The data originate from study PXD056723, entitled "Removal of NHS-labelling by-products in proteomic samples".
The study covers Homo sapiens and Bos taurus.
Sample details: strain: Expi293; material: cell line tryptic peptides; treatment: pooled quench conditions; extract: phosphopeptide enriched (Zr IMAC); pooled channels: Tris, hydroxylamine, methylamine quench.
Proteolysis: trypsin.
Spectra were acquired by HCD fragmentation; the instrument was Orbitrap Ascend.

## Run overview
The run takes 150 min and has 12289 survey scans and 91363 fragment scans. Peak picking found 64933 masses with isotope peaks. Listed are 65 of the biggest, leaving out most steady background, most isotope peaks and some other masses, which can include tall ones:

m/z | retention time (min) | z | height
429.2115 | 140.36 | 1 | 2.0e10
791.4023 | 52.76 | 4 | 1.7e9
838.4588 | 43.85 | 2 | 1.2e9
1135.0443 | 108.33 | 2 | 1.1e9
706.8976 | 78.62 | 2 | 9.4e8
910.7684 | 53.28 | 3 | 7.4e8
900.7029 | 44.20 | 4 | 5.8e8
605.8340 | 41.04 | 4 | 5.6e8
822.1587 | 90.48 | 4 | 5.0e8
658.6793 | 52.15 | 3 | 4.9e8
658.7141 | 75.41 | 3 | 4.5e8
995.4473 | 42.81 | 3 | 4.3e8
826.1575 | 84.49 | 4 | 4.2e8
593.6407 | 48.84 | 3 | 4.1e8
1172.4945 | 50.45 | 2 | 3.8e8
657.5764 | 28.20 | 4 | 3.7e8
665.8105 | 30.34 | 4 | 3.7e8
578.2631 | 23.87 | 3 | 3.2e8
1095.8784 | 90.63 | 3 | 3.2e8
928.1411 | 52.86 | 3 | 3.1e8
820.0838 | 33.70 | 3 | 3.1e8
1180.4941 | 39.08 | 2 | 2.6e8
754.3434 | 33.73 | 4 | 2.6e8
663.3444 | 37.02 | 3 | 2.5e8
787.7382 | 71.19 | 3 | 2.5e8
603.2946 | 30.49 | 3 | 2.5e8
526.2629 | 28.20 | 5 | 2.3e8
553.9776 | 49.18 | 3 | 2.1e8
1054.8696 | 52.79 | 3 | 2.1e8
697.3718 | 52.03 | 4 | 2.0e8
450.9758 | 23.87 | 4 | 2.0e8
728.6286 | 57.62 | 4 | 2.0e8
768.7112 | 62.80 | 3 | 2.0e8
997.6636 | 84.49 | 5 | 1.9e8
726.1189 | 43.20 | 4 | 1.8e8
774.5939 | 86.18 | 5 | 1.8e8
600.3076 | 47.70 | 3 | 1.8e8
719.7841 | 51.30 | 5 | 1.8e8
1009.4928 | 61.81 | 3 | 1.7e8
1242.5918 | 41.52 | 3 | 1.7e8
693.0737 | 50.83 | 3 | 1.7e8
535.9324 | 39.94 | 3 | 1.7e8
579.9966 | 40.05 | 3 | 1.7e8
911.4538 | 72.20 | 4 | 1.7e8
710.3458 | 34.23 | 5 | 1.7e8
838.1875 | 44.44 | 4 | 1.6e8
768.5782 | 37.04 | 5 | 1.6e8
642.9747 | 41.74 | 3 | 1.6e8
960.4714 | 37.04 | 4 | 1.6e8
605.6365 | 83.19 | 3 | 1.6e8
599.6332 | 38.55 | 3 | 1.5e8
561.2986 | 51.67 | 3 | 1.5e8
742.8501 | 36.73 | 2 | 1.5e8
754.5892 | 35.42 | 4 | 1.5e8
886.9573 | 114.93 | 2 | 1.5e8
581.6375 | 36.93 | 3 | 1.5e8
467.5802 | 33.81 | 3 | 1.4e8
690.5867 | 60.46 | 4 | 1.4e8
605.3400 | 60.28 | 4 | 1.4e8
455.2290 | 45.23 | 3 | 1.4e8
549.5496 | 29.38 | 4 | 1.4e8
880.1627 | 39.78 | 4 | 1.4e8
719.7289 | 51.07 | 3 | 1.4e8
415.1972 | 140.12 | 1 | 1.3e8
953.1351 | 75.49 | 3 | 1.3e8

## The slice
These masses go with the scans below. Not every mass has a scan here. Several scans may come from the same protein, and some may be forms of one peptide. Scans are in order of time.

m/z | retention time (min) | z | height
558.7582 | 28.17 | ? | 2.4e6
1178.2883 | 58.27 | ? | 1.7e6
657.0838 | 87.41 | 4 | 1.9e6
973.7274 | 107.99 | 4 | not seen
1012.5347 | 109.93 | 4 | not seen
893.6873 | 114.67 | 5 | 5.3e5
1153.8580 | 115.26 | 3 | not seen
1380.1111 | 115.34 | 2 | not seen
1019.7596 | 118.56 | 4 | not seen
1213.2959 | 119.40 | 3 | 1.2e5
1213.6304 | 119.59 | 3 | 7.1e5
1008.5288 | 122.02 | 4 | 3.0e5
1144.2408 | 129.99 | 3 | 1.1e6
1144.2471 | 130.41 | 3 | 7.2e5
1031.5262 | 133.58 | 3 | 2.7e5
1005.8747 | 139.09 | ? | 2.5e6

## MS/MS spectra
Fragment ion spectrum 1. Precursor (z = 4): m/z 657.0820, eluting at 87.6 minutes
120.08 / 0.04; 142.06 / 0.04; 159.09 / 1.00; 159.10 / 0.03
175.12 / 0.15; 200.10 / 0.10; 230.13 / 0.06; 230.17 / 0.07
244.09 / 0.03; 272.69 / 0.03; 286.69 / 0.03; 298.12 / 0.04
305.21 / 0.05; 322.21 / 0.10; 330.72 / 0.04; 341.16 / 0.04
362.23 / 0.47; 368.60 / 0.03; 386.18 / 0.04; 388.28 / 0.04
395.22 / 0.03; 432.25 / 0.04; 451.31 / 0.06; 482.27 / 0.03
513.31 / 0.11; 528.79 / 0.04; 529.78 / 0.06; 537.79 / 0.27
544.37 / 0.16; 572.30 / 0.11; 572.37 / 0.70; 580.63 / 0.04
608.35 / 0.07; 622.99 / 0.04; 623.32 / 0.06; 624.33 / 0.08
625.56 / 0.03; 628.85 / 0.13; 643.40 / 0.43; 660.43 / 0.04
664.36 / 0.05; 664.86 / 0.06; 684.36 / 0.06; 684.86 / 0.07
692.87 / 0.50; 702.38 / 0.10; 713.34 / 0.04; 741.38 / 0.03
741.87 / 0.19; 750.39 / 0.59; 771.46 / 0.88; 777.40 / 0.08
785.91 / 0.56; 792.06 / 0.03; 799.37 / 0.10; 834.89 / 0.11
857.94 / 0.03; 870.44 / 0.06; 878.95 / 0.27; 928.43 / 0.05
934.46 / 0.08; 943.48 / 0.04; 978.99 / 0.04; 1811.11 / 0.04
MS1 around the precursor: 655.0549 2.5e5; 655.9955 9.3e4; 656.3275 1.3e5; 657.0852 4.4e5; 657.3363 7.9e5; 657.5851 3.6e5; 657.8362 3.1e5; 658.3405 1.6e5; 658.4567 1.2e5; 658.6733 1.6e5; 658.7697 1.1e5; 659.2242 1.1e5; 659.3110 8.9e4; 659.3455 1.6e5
Ions assigned: 159.09 (W immonium), 771.46 (b5), 572.37 (b3), 750.39 (y14-H3PO4^2), 785.91 (y15-H3PO4^2), 692.87 (y13-H3PO4^2), 362.23 (b1), 643.40 (b4), 537.79 (y9^2), 878.95 (y16-H3PO4^2), 741.87 (y13^2), 544.37 (a3), 175.12 (y1), 628.85 (y11-H3PO4^2), 572.30 (y10-H3PO4^2), 513.31 (y4), 834.89 (y15^2), 200.10 (internal AQ), 799.37 (y14^2), 664.86 (y12-H3PO4^2 iso1), 664.36 (y12-H3PO4^2), 305.21 (whole tag), 432.25 (y7^2), 386.18 (internal AQW), 244.09 (internal ADG), 395.22 (y6-NH3^2)
Leading candidate: [TMTpro]-GPIAQWADGAIS[Phospho]PNGHRPQLR - very strong
Source protein: WASH complex subunit 2A (WASHC2A, Q641Q2) (or a close relative)

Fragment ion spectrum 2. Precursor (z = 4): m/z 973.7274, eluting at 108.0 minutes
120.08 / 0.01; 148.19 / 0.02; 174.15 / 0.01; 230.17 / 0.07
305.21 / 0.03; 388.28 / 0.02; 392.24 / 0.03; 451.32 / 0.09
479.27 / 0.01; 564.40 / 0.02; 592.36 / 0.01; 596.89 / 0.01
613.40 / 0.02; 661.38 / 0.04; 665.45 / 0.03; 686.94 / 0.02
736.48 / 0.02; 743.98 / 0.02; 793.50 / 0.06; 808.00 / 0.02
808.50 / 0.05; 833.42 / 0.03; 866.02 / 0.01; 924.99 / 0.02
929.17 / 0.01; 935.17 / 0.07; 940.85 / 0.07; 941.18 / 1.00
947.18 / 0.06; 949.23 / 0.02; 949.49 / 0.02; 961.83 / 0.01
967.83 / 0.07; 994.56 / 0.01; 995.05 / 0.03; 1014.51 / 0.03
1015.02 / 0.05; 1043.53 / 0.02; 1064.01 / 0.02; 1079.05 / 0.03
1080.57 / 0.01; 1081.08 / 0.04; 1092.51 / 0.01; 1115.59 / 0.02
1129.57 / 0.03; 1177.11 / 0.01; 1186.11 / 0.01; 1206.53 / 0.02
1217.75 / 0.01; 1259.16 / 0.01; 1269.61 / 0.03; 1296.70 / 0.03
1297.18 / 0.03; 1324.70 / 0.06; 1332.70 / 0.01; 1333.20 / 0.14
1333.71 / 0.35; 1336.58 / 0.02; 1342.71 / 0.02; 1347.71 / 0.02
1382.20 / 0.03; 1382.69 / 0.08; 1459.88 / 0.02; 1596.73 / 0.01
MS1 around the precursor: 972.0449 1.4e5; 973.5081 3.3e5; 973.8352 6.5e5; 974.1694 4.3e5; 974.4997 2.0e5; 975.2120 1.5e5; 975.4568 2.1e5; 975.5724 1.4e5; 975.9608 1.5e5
Ions assigned: 1382.69 (y13), 305.21 (whole tag), 1269.61 (y12), 949.23 (parent-H3PO4^4), 949.49 (parent-H3PO4^4 iso1), 596.89 (b6^2), 120.08 (F immonium)
Leading candidate: [TMTpro]-K[TMTpro]ASALLFSS[Phospho]DEEDQWNIPASQTHLASDSR - very weak or [TMTpro]-K[TMTpro]ASALLFS[Phospho]SDEEDQWNIPASQTHLASDSR - very weak
Source protein: WASH complex subunit 2A (WASHC2A, Q641Q2) (or a close relative), if the peptide is right

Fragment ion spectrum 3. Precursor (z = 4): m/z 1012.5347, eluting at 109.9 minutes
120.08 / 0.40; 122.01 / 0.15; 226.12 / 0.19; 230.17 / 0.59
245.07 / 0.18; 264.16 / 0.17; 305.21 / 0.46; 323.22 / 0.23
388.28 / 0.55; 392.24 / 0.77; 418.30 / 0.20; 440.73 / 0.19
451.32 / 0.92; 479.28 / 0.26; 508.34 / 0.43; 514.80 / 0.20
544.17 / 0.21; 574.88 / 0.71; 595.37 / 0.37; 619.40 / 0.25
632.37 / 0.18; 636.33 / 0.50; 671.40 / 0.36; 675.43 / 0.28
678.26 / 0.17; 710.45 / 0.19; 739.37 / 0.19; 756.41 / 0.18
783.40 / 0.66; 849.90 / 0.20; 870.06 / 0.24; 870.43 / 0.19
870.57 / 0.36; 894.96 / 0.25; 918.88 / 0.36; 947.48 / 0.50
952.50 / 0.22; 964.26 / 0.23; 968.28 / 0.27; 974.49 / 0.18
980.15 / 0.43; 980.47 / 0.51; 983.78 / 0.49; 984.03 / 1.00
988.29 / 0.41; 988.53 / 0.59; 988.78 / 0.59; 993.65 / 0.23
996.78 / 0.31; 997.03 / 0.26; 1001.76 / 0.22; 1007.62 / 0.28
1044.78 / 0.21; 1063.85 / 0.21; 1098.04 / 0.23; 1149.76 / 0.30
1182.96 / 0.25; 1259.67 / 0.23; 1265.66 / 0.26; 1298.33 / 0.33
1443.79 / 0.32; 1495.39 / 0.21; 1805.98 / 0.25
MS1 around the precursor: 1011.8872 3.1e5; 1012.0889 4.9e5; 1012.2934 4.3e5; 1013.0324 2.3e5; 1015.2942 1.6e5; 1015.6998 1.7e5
Ions assigned: 451.32 (y1), 392.24 (b1), 574.88 (y5^2), 783.40 (b4), 636.33 (b3), 305.21 (whole tag), 120.08 (F immonium), 870.57 (y8^2 iso1), 1007.62 (y10^2), 619.40 (y3), 870.06 (y8^2)
Leading candidate: [TMTpro]-SPM[Oxidation]FPALGEAS[Phospho]SDDDLFQSAK[TMTpro]PK[TMTpro]PAK[TMTpro] - weak or [TMTpro]-SPM[Oxidation]FPALGEASS[Phospho]DDDLFQSAK[TMTpro]PK[TMTpro]PAK[TMTpro] - weak
Source protein: WASH complex subunit 2A (WASHC2A, Q641Q2) (or a close relative)

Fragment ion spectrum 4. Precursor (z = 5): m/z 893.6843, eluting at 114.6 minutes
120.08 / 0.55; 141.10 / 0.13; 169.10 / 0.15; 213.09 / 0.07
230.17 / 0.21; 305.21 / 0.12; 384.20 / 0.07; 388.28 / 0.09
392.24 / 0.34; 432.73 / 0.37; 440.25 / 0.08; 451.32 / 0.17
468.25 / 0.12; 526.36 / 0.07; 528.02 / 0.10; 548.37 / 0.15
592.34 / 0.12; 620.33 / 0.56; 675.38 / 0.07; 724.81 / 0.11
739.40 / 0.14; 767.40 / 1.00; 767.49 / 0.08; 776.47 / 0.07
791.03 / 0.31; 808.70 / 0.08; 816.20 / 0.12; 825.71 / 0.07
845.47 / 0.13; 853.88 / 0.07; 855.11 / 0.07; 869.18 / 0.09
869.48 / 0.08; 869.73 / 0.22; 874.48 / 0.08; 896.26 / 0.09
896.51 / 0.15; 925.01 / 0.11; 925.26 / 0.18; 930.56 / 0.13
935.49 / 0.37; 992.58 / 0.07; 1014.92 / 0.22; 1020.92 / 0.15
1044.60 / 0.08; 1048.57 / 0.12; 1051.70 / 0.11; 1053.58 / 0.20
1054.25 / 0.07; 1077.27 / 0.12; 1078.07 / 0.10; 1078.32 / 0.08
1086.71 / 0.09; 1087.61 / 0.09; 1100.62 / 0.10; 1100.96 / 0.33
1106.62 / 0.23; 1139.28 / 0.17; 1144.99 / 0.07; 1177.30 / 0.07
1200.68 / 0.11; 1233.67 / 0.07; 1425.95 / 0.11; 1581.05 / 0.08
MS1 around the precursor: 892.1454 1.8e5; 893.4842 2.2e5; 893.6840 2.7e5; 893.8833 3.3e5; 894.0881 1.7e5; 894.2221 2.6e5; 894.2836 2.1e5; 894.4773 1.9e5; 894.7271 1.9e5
Ions assigned: 767.40 (b4), 620.33 (b3), 120.08 (F immonium), 935.49 (b6), 392.24 (b1), 791.03 (y6^2), 1053.58 (y17^3), 1139.28 (y20^3), 451.32 (y1), 169.10 (internal PA), 739.40 (a4), 930.56 (y14^3), 141.10 (internal PA-CO), 305.21 (whole tag), 1077.27 (y18^3), 1048.57 (b7), 592.34 (a3), 1051.70 (y4), 1581.05 (y6), 526.36 (y4^2), 853.88 (y12^3)
Leading candidate: [TMTpro]-SPMFPALGEAS[Phospho]SDDDLFQSAK[TMTpro]PK[TMTpro]PAK[TMTpro]K[TMTpro] isolated at M+1 - weak or [TMTpro]-SPMFPALGEASS[Phospho]DDDLFQSAK[TMTpro]PK[TMTpro]PAK[TMTpro]K[TMTpro] isolated at M+1 - very weak or [TMTpro]-SPMFPALGEASSDDDLFQS[Phospho]AK[TMTpro]PK[TMTpro]PAK[TMTpro]K[TMTpro] isolated at M+1 - very weak
Source protein: WASH complex subunit 2A (WASHC2A, Q641Q2) (or a close relative)

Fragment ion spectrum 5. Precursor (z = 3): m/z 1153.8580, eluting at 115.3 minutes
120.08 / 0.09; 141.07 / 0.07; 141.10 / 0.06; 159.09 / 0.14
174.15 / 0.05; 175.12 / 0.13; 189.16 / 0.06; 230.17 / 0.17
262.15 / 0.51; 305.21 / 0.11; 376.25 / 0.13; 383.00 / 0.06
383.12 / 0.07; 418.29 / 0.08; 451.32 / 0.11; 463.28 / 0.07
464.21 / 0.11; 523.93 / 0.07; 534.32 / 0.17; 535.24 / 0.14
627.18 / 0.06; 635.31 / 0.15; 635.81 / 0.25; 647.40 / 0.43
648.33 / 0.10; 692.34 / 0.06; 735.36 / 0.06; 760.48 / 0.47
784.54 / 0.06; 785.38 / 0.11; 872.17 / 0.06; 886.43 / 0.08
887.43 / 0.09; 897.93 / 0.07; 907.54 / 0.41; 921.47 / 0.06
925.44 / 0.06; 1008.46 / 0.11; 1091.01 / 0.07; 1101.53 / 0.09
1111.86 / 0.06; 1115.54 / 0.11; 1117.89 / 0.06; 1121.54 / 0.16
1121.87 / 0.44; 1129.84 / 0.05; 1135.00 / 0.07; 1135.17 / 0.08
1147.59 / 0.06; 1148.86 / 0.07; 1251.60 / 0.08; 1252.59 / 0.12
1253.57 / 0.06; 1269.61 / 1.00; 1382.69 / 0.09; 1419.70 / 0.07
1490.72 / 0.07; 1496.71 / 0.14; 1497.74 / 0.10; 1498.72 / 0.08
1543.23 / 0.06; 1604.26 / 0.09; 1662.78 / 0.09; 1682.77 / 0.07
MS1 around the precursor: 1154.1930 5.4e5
Ions assigned: 1269.61 (y12), 262.15 (y2), 760.48 (b5), 647.40 (b4), 907.54 (b6), 534.32 (b3), 635.31 (y12^2), 159.09 (W immonium), 1496.71 (y14), 535.24 (y5), 175.12 (y1), 376.25 (b1), 1252.59 (y12-NH3), 785.38 (y7), 464.21 (y4), 305.21 (whole tag), 648.33 (y6), 1101.53 (y10), 1382.69 (y13), 120.08 (F immonium), 887.43 (y8 iso1), 886.43 (y8), 1251.60 (y12-H2O), 463.28 (b2)
Leading candidate: [TMTpro]-ASALLFSS[Phospho]DEEDQWNIPASQTHLASDSR - moderate or [TMTpro]-ASALLFS[Phospho]SDEEDQWNIPASQTHLASDSR - very weak
Source protein: WASH complex subunit 2A (WASHC2A, Q641Q2) (or a close relative)

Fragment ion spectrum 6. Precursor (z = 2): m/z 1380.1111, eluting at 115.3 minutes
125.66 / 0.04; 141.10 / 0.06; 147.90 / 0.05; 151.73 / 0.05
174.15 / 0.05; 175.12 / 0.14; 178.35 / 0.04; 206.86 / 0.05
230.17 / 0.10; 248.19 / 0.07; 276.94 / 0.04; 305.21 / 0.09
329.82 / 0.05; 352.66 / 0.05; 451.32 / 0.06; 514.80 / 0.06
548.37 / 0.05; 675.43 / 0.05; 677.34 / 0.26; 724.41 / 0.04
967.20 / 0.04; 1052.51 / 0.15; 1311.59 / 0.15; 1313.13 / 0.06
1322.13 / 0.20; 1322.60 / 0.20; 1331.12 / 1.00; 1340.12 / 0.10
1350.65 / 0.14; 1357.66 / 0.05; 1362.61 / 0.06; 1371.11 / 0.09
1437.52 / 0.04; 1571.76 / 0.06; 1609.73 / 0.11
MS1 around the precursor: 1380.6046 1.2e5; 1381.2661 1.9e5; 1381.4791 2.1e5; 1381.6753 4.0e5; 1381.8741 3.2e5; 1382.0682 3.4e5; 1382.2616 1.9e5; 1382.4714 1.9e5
Ions assigned: 1331.12 (parent-H3PO4^2), 677.34 (b4), 1311.59 (b10), 1052.51 (b7), 1350.65 (y13-H3PO4), 175.12 (y1), 1609.73 (y16-H3PO4), 1371.11 (parent-H2O^2), 305.21 (whole tag)
Leading candidate: [TMTpro]-GEADLFDSGDIFSTGTGSQS[Phospho]VER - very weak or [TMTpro]-GEADLFDSGDIFSTGTGS[Phospho]QSVER - very weak or [TMTpro]-GEADLFDSGDIFS[Phospho]TGTGSQSVER - very weak or [TMTpro]-GEADLFDSGDIFST[Phospho]GTGSQSVER - very weak
Source protein: WASH complex subunit 2A (WASHC2A, Q641Q2) (or a close relative), if the peptide is right

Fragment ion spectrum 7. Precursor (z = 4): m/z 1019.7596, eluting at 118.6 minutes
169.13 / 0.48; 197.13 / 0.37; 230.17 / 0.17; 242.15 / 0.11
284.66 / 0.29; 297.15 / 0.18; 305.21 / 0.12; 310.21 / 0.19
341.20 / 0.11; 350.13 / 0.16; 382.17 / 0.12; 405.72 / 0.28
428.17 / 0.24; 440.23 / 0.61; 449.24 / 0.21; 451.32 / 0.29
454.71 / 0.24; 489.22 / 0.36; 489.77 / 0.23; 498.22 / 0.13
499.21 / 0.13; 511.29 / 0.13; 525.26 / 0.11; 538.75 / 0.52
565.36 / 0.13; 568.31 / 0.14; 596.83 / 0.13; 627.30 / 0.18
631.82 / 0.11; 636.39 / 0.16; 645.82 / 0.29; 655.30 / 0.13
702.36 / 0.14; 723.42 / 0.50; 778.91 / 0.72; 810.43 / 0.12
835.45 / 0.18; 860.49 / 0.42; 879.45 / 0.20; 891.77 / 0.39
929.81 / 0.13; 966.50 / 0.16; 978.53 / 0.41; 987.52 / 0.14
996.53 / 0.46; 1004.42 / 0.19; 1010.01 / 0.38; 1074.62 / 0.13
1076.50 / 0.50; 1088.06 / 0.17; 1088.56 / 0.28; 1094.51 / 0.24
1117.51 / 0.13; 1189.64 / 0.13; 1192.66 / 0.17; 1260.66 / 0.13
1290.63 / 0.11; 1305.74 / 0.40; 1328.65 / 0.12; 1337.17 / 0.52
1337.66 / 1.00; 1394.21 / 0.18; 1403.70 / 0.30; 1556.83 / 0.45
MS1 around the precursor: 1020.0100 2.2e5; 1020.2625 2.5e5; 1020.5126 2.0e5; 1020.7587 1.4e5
Ions assigned: 1337.66 (y24^2 iso1), 778.91 (y12^2), 1337.17 (y24^2), 538.75 (b7-H2O^2), 723.42 (y4), 1076.50 (b7-H2O), 169.13 (internal VP-CO), 996.53 (b7-H3PO4), 1556.83 (y12), 860.49 (y5), 1305.74 (b10-H3PO4), 891.77 (y24^3), 1010.01 (y16^2), 197.13 (internal VP), 489.22 (b6-H2O^2), 1403.70 (b10), 284.66 (b3-H3PO4^2), 645.82 (b9^2), 451.32 (y1), 1088.56 (y18^2 iso1), 405.72 (b5-H3PO4^2), 454.71 (b5^2), 1094.51 (b7), 428.17 (internal PGSGE), 449.24 (b6-H3PO4^2), 310.21 (internal PVL), 835.45 (y13^2), 297.15 (internal PAQ), 1192.66 (b9-H3PO4), 1088.06 (y18^2), 636.39 (y3), 350.13 (internal SFD), 966.50 (y15^2), 702.36 (b10^2), 568.31 (b3-H3PO4), 596.83 (b9-H3PO4^2), 1074.62 (y7), 565.36 (y2), 511.29 (b2-H3PO4), 499.21 (internal PGSGEA), 498.22 (b6^2), 1189.64 (y8), 1260.66 (y9), 1328.65 (y24-NH3^2), 305.21 (whole tag), 810.43 (b5-H3PO4), 341.20 (b4-H3PO4^2), 1290.63 (b9)
Leading candidate: [TMTpro]-S[Phospho]HGLESVPVLPGSGEAGVSFDLPAQADTLHSANK[TMTpro] - very strong
Source protein: WASH complex subunit 2A (WASHC2A, Q641Q2) (or a close relative)

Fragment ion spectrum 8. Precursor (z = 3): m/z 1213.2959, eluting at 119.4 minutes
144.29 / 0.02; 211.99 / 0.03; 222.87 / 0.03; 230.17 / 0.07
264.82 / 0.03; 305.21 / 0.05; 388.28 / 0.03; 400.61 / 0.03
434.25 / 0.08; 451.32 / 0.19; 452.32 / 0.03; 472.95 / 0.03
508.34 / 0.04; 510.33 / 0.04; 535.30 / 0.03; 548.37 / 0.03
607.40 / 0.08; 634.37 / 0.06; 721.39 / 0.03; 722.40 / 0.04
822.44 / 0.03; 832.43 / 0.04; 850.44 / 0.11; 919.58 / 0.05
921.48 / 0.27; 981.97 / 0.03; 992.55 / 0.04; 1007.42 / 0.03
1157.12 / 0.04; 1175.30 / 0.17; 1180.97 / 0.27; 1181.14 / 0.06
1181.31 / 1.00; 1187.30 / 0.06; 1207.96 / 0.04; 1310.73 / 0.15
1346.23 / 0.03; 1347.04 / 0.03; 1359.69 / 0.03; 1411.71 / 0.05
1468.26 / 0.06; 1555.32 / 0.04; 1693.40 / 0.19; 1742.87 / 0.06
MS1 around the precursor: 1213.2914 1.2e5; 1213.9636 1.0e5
Ions assigned: 921.48 (b6), 451.32 (y1), 850.44 (b5), 434.25 (b1), 607.40 (y3), 634.37 (b3), 919.58 (y6), 305.21 (whole tag), 832.43 (b5-H2O), 535.30 (b2), 822.44 (a5), 721.39 (b4)
Leading candidate: [TMTpro]-ETVSEAPPLLFS[Phospho]DEEEK[TMTpro]EAQLGVK[TMTpro] - strong
Source protein: WASH complex subunit 2A (WASHC2A, Q641Q2) (or a close relative)

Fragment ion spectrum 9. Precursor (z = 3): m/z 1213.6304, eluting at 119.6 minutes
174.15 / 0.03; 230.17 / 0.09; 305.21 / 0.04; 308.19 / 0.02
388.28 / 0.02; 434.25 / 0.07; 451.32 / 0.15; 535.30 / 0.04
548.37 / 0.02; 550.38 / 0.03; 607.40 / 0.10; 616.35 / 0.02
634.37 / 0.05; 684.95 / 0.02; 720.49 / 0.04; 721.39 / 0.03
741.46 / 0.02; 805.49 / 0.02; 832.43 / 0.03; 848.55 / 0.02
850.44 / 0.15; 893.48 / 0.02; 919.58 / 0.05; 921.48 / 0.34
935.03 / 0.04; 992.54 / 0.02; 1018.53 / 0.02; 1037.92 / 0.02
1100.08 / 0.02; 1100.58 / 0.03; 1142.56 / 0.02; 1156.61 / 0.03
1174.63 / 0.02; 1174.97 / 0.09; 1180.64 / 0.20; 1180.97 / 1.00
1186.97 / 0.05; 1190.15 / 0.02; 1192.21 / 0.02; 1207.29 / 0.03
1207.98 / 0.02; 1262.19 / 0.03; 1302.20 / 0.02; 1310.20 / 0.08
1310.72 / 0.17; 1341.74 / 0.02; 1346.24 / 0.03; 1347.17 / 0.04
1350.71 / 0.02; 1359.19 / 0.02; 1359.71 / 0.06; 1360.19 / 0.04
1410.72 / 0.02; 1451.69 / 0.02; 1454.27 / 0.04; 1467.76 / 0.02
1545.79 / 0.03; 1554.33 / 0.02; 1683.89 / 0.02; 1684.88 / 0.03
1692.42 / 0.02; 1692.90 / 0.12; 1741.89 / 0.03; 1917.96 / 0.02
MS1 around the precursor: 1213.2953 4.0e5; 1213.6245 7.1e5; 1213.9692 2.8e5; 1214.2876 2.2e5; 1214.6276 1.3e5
Ions assigned: 1180.97 (parent-H3PO4^3 iso1), 921.48 (b6), 1180.64 (parent-H3PO4^3), 850.44 (b5), 451.32 (y1), 607.40 (y3), 434.25 (b1), 634.37 (b3), 919.58 (y6), 535.30 (b2), 305.21 (whole tag), 720.49 (y4), 721.39 (b4), 832.43 (b5-H2O), 1156.61 (y15-H3PO4^2), 550.38 (y2), 1100.58 (y14-H3PO4^2 iso1), 1207.29 (parent-H2O^3), 893.48 (a6), 1341.74 (b10), 805.49 (y9^2), 848.55 (y5), 1018.53 (b7), 1100.08 (y14-H3PO4^2), 308.19 (internal PPL), 1410.72 (b20-H3PO4^2), 616.35 (b3-H2O)
Leading candidate: [TMTpro]-ETVSEAPPLLFS[Phospho]DEEEK[TMTpro]EAQLGVK[TMTpro] isolated at M+1 - very strong
Source protein: WASH complex subunit 2A (WASHC2A, Q641Q2) (or a close relative)

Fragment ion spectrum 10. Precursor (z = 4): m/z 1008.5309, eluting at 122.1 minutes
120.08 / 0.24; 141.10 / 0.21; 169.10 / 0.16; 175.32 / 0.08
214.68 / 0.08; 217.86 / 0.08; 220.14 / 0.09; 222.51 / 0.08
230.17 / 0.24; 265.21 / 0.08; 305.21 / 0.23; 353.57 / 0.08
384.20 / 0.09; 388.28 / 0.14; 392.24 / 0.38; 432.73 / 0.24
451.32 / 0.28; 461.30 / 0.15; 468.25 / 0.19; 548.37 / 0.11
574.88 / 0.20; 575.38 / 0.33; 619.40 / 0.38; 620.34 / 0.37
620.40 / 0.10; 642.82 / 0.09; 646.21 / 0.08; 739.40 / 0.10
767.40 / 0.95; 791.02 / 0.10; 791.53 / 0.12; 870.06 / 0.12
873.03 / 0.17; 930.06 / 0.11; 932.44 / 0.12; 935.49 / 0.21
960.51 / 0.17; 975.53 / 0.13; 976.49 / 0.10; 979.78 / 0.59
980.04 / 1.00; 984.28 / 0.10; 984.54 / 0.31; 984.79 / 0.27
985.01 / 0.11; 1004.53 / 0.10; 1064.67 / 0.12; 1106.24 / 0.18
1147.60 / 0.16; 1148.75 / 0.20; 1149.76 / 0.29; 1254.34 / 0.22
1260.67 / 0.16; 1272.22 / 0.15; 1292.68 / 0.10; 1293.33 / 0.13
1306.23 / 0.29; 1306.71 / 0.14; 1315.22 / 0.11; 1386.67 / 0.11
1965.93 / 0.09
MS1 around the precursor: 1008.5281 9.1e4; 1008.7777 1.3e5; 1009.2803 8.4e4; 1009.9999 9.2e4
Ions assigned: 767.40 (b4), 392.24 (b1), 619.40 (y3), 620.34 (b3), 451.32 (y1), 120.08 (F immonium), 305.21 (whole tag), 935.49 (b6), 574.88 (y5^2), 1148.75 (y5), 461.30 (a2), 870.06 (y8^2), 791.53 (y6^2 iso1), 791.02 (y6^2), 739.40 (a4)
Leading candidate: [TMTpro]-SPMFPALGEAS[Phospho]SDDDLFQSAK[TMTpro]PK[TMTpro]PAK[TMTpro] - weak or [TMTpro]-SPMFPALGEASS[Phospho]DDDLFQSAK[TMTpro]PK[TMTpro]PAK[TMTpro] - weak
Source protein: WASH complex subunit 2A (WASHC2A, Q641Q2) (or a close relative)

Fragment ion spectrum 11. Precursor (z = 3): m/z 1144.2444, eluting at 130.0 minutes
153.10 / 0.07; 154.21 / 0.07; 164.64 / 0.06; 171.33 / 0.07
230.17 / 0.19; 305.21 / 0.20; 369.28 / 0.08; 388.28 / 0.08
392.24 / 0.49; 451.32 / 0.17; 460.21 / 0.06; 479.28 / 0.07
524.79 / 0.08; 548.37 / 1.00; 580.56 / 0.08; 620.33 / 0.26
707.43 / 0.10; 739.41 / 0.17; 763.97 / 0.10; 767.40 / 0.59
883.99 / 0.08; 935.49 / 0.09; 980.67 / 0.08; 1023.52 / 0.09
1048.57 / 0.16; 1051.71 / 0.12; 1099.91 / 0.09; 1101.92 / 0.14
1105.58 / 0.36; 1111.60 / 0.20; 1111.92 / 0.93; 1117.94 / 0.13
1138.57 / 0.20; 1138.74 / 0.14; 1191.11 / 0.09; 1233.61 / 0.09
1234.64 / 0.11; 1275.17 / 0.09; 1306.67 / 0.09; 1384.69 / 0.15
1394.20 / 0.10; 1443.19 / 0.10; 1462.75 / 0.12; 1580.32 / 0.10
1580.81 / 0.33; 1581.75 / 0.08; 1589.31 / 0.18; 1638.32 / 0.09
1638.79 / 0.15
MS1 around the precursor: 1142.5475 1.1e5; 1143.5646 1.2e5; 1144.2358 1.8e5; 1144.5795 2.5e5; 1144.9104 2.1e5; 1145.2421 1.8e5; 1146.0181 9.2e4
Ions assigned: 548.37 (y2), 767.40 (b4), 392.24 (b1), 1105.58 (b8), 620.33 (b3), 305.21 (whole tag), 1111.60 (parent-H3PO4^3), 1138.57 (parent-NH3^3), 739.41 (a4), 451.32 (y1), 1048.57 (b7), 1138.74 (y5), 1051.71 (y4), 1234.64 (b9), 763.97 (y8^2), 707.43 (y7^2), 935.49 (b6), 980.67 (y3)
Leading candidate: [TMTpro]-SPMFPALGEAS[Phospho]SDDDLFQSAK[TMTpro]PK[TMTpro] - weak or [TMTpro]-SPMFPALGEASS[Phospho]DDDLFQSAK[TMTpro]PK[TMTpro] - weak
Source protein: WASH complex subunit 2A (WASHC2A, Q641Q2) (or a close relative)

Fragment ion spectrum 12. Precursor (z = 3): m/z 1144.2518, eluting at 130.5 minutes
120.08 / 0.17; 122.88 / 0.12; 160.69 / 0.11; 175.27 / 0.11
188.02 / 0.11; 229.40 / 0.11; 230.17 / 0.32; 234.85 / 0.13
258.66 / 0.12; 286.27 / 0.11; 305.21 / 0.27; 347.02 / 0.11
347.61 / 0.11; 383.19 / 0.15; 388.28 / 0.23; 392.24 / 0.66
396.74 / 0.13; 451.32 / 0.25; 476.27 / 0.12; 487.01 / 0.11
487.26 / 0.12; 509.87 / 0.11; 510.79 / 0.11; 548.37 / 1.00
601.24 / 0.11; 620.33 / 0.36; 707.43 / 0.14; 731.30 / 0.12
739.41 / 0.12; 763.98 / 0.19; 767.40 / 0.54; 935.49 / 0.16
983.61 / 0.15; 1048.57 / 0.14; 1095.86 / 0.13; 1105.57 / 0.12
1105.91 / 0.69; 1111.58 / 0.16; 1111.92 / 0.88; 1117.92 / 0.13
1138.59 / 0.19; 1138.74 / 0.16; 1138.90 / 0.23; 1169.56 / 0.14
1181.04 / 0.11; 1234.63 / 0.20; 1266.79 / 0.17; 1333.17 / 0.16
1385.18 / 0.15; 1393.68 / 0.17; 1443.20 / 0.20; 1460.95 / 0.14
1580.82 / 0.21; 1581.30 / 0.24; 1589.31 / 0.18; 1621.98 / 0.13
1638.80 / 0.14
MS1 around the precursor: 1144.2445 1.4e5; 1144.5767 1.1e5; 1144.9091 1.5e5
Ions assigned: 548.37 (y2), 392.24 (b1), 767.40 (b4), 620.33 (b3), 305.21 (whole tag), 451.32 (y1), 1234.63 (b9), 763.98 (y8^2), 1266.79 (y6), 120.08 (F immonium), 935.49 (b6), 1111.58 (parent-H3PO4^3), 1138.74 (y5), 707.43 (y7^2), 1048.57 (b7), 739.41 (a4)
Leading candidate: [TMTpro]-SPMFPALGEAS[Phospho]SDDDLFQSAK[TMTpro]PK[TMTpro] - weak or [TMTpro]-SPMFPALGEASS[Phospho]DDDLFQSAK[TMTpro]PK[TMTpro] - weak
Source protein: WASH complex subunit 2A (WASHC2A, Q641Q2) (or a close relative)

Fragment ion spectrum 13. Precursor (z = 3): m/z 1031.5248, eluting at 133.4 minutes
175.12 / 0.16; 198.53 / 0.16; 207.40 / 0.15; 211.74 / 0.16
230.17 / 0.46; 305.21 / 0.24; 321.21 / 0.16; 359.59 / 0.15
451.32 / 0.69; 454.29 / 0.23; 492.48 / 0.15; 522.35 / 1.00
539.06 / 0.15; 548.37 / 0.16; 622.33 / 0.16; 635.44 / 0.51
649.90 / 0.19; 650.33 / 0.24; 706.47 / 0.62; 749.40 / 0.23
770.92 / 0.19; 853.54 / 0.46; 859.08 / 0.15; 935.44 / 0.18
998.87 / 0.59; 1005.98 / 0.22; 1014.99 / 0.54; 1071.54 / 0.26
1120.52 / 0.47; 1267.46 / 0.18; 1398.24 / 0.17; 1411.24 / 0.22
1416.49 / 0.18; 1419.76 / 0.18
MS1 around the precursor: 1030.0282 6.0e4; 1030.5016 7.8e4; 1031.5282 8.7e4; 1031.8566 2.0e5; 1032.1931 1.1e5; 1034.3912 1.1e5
Ions assigned: 522.35 (y2), 451.32 (y1), 706.47 (y4), 998.87 (parent-H3PO4^3), 1014.99 (b12-H3PO4^2), 635.44 (y3), 1120.52 (b13^2), 853.54 (y5), 1071.54 (b13-H3PO4^2), 305.21 (whole tag), 454.29 (b3-H3PO4^2), 770.92 (b8-H3PO4^2)
Leading candidate: [TMTpro]-K[TMTpro]TS[Phospho]LFEEDEEDDLFAIAK[TMTpro] - moderate or [TMTpro]-K[TMTpro]T[Phospho]SLFEEDEEDDLFAIAK[TMTpro] - very weak
Source protein: WASH complex subunit 2A (WASHC2A, Q641Q2)

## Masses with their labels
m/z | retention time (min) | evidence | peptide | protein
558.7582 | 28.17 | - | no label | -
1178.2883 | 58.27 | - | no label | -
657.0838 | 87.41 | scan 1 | [TMTpro]-GPIAQWADGAIS[Phospho]PNGHRPQLR | WASHC2A (or a close relative)
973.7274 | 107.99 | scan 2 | [TMTpro]-K[TMTpro]ASALLFSS[Phospho]DEEDQWNIPASQTHLASDSR (only a guess) | WASHC2A (or a close relative), if the peptide is right
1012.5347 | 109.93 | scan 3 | [TMTpro]-SPM[Oxidation]FPALGEAS[Phospho]SDDDLFQSAK[TMTpro]PK[TMTpro]PAK[TMTpro] (site uncertain) | WASHC2A (or a close relative)
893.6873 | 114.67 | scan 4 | [TMTpro]-SPMFPALGEAS[Phospho]SDDDLFQSAK[TMTpro]PK[TMTpro]PAK[TMTpro]K[TMTpro] isolated at M+1 (site uncertain) | WASHC2A (or a close relative)
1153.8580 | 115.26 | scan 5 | [TMTpro]-ASALLFSS[Phospho]DEEDQWNIPASQTHLASDSR (site uncertain) | WASHC2A (or a close relative)
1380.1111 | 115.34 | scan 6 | [TMTpro]-GEADLFDSGDIFSTGTGSQS[Phospho]VER (only a guess) | WASHC2A (or a close relative), if the peptide is right
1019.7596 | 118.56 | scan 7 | [TMTpro]-S[Phospho]HGLESVPVLPGSGEAGVSFDLPAQADTLHSANK[TMTpro] | WASHC2A (or a close relative)
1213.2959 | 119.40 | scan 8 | [TMTpro]-ETVSEAPPLLFS[Phospho]DEEEK[TMTpro]EAQLGVK[TMTpro] | WASHC2A (or a close relative)
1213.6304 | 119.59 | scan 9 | [TMTpro]-ETVSEAPPLLFS[Phospho]DEEEK[TMTpro]EAQLGVK[TMTpro] isolated at M+1 | WASHC2A (or a close relative)
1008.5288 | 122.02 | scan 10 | [TMTpro]-SPMFPALGEAS[Phospho]SDDDLFQSAK[TMTpro]PK[TMTpro]PAK[TMTpro] (site uncertain) | WASHC2A (or a close relative)
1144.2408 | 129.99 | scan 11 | [TMTpro]-SPMFPALGEAS[Phospho]SDDDLFQSAK[TMTpro]PK[TMTpro] (site uncertain) | WASHC2A (or a close relative)
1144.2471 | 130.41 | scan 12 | [TMTpro]-SPMFPALGEAS[Phospho]SDDDLFQSAK[TMTpro]PK[TMTpro] (site uncertain) | WASHC2A (or a close relative)
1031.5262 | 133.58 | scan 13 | [TMTpro]-K[TMTpro]TS[Phospho]LFEEDEEDDLFAIAK[TMTpro] (site uncertain) | WASHC2A
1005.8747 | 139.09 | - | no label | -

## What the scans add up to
- Scans 1, 3, 4, 5, 7, 8, 9, 10, 11, 12 and 13: 8 peptides of WASH complex subunit 2A (WASHC2A, Q641Q2). These scans cover residues 613-640, 661-678, 717-740, 996-1029, 1064-1084 and 1169-1195 of its 1341 residues. 7 of the peptides could also come from a close relative. Scans 2 and 6 may belong here too.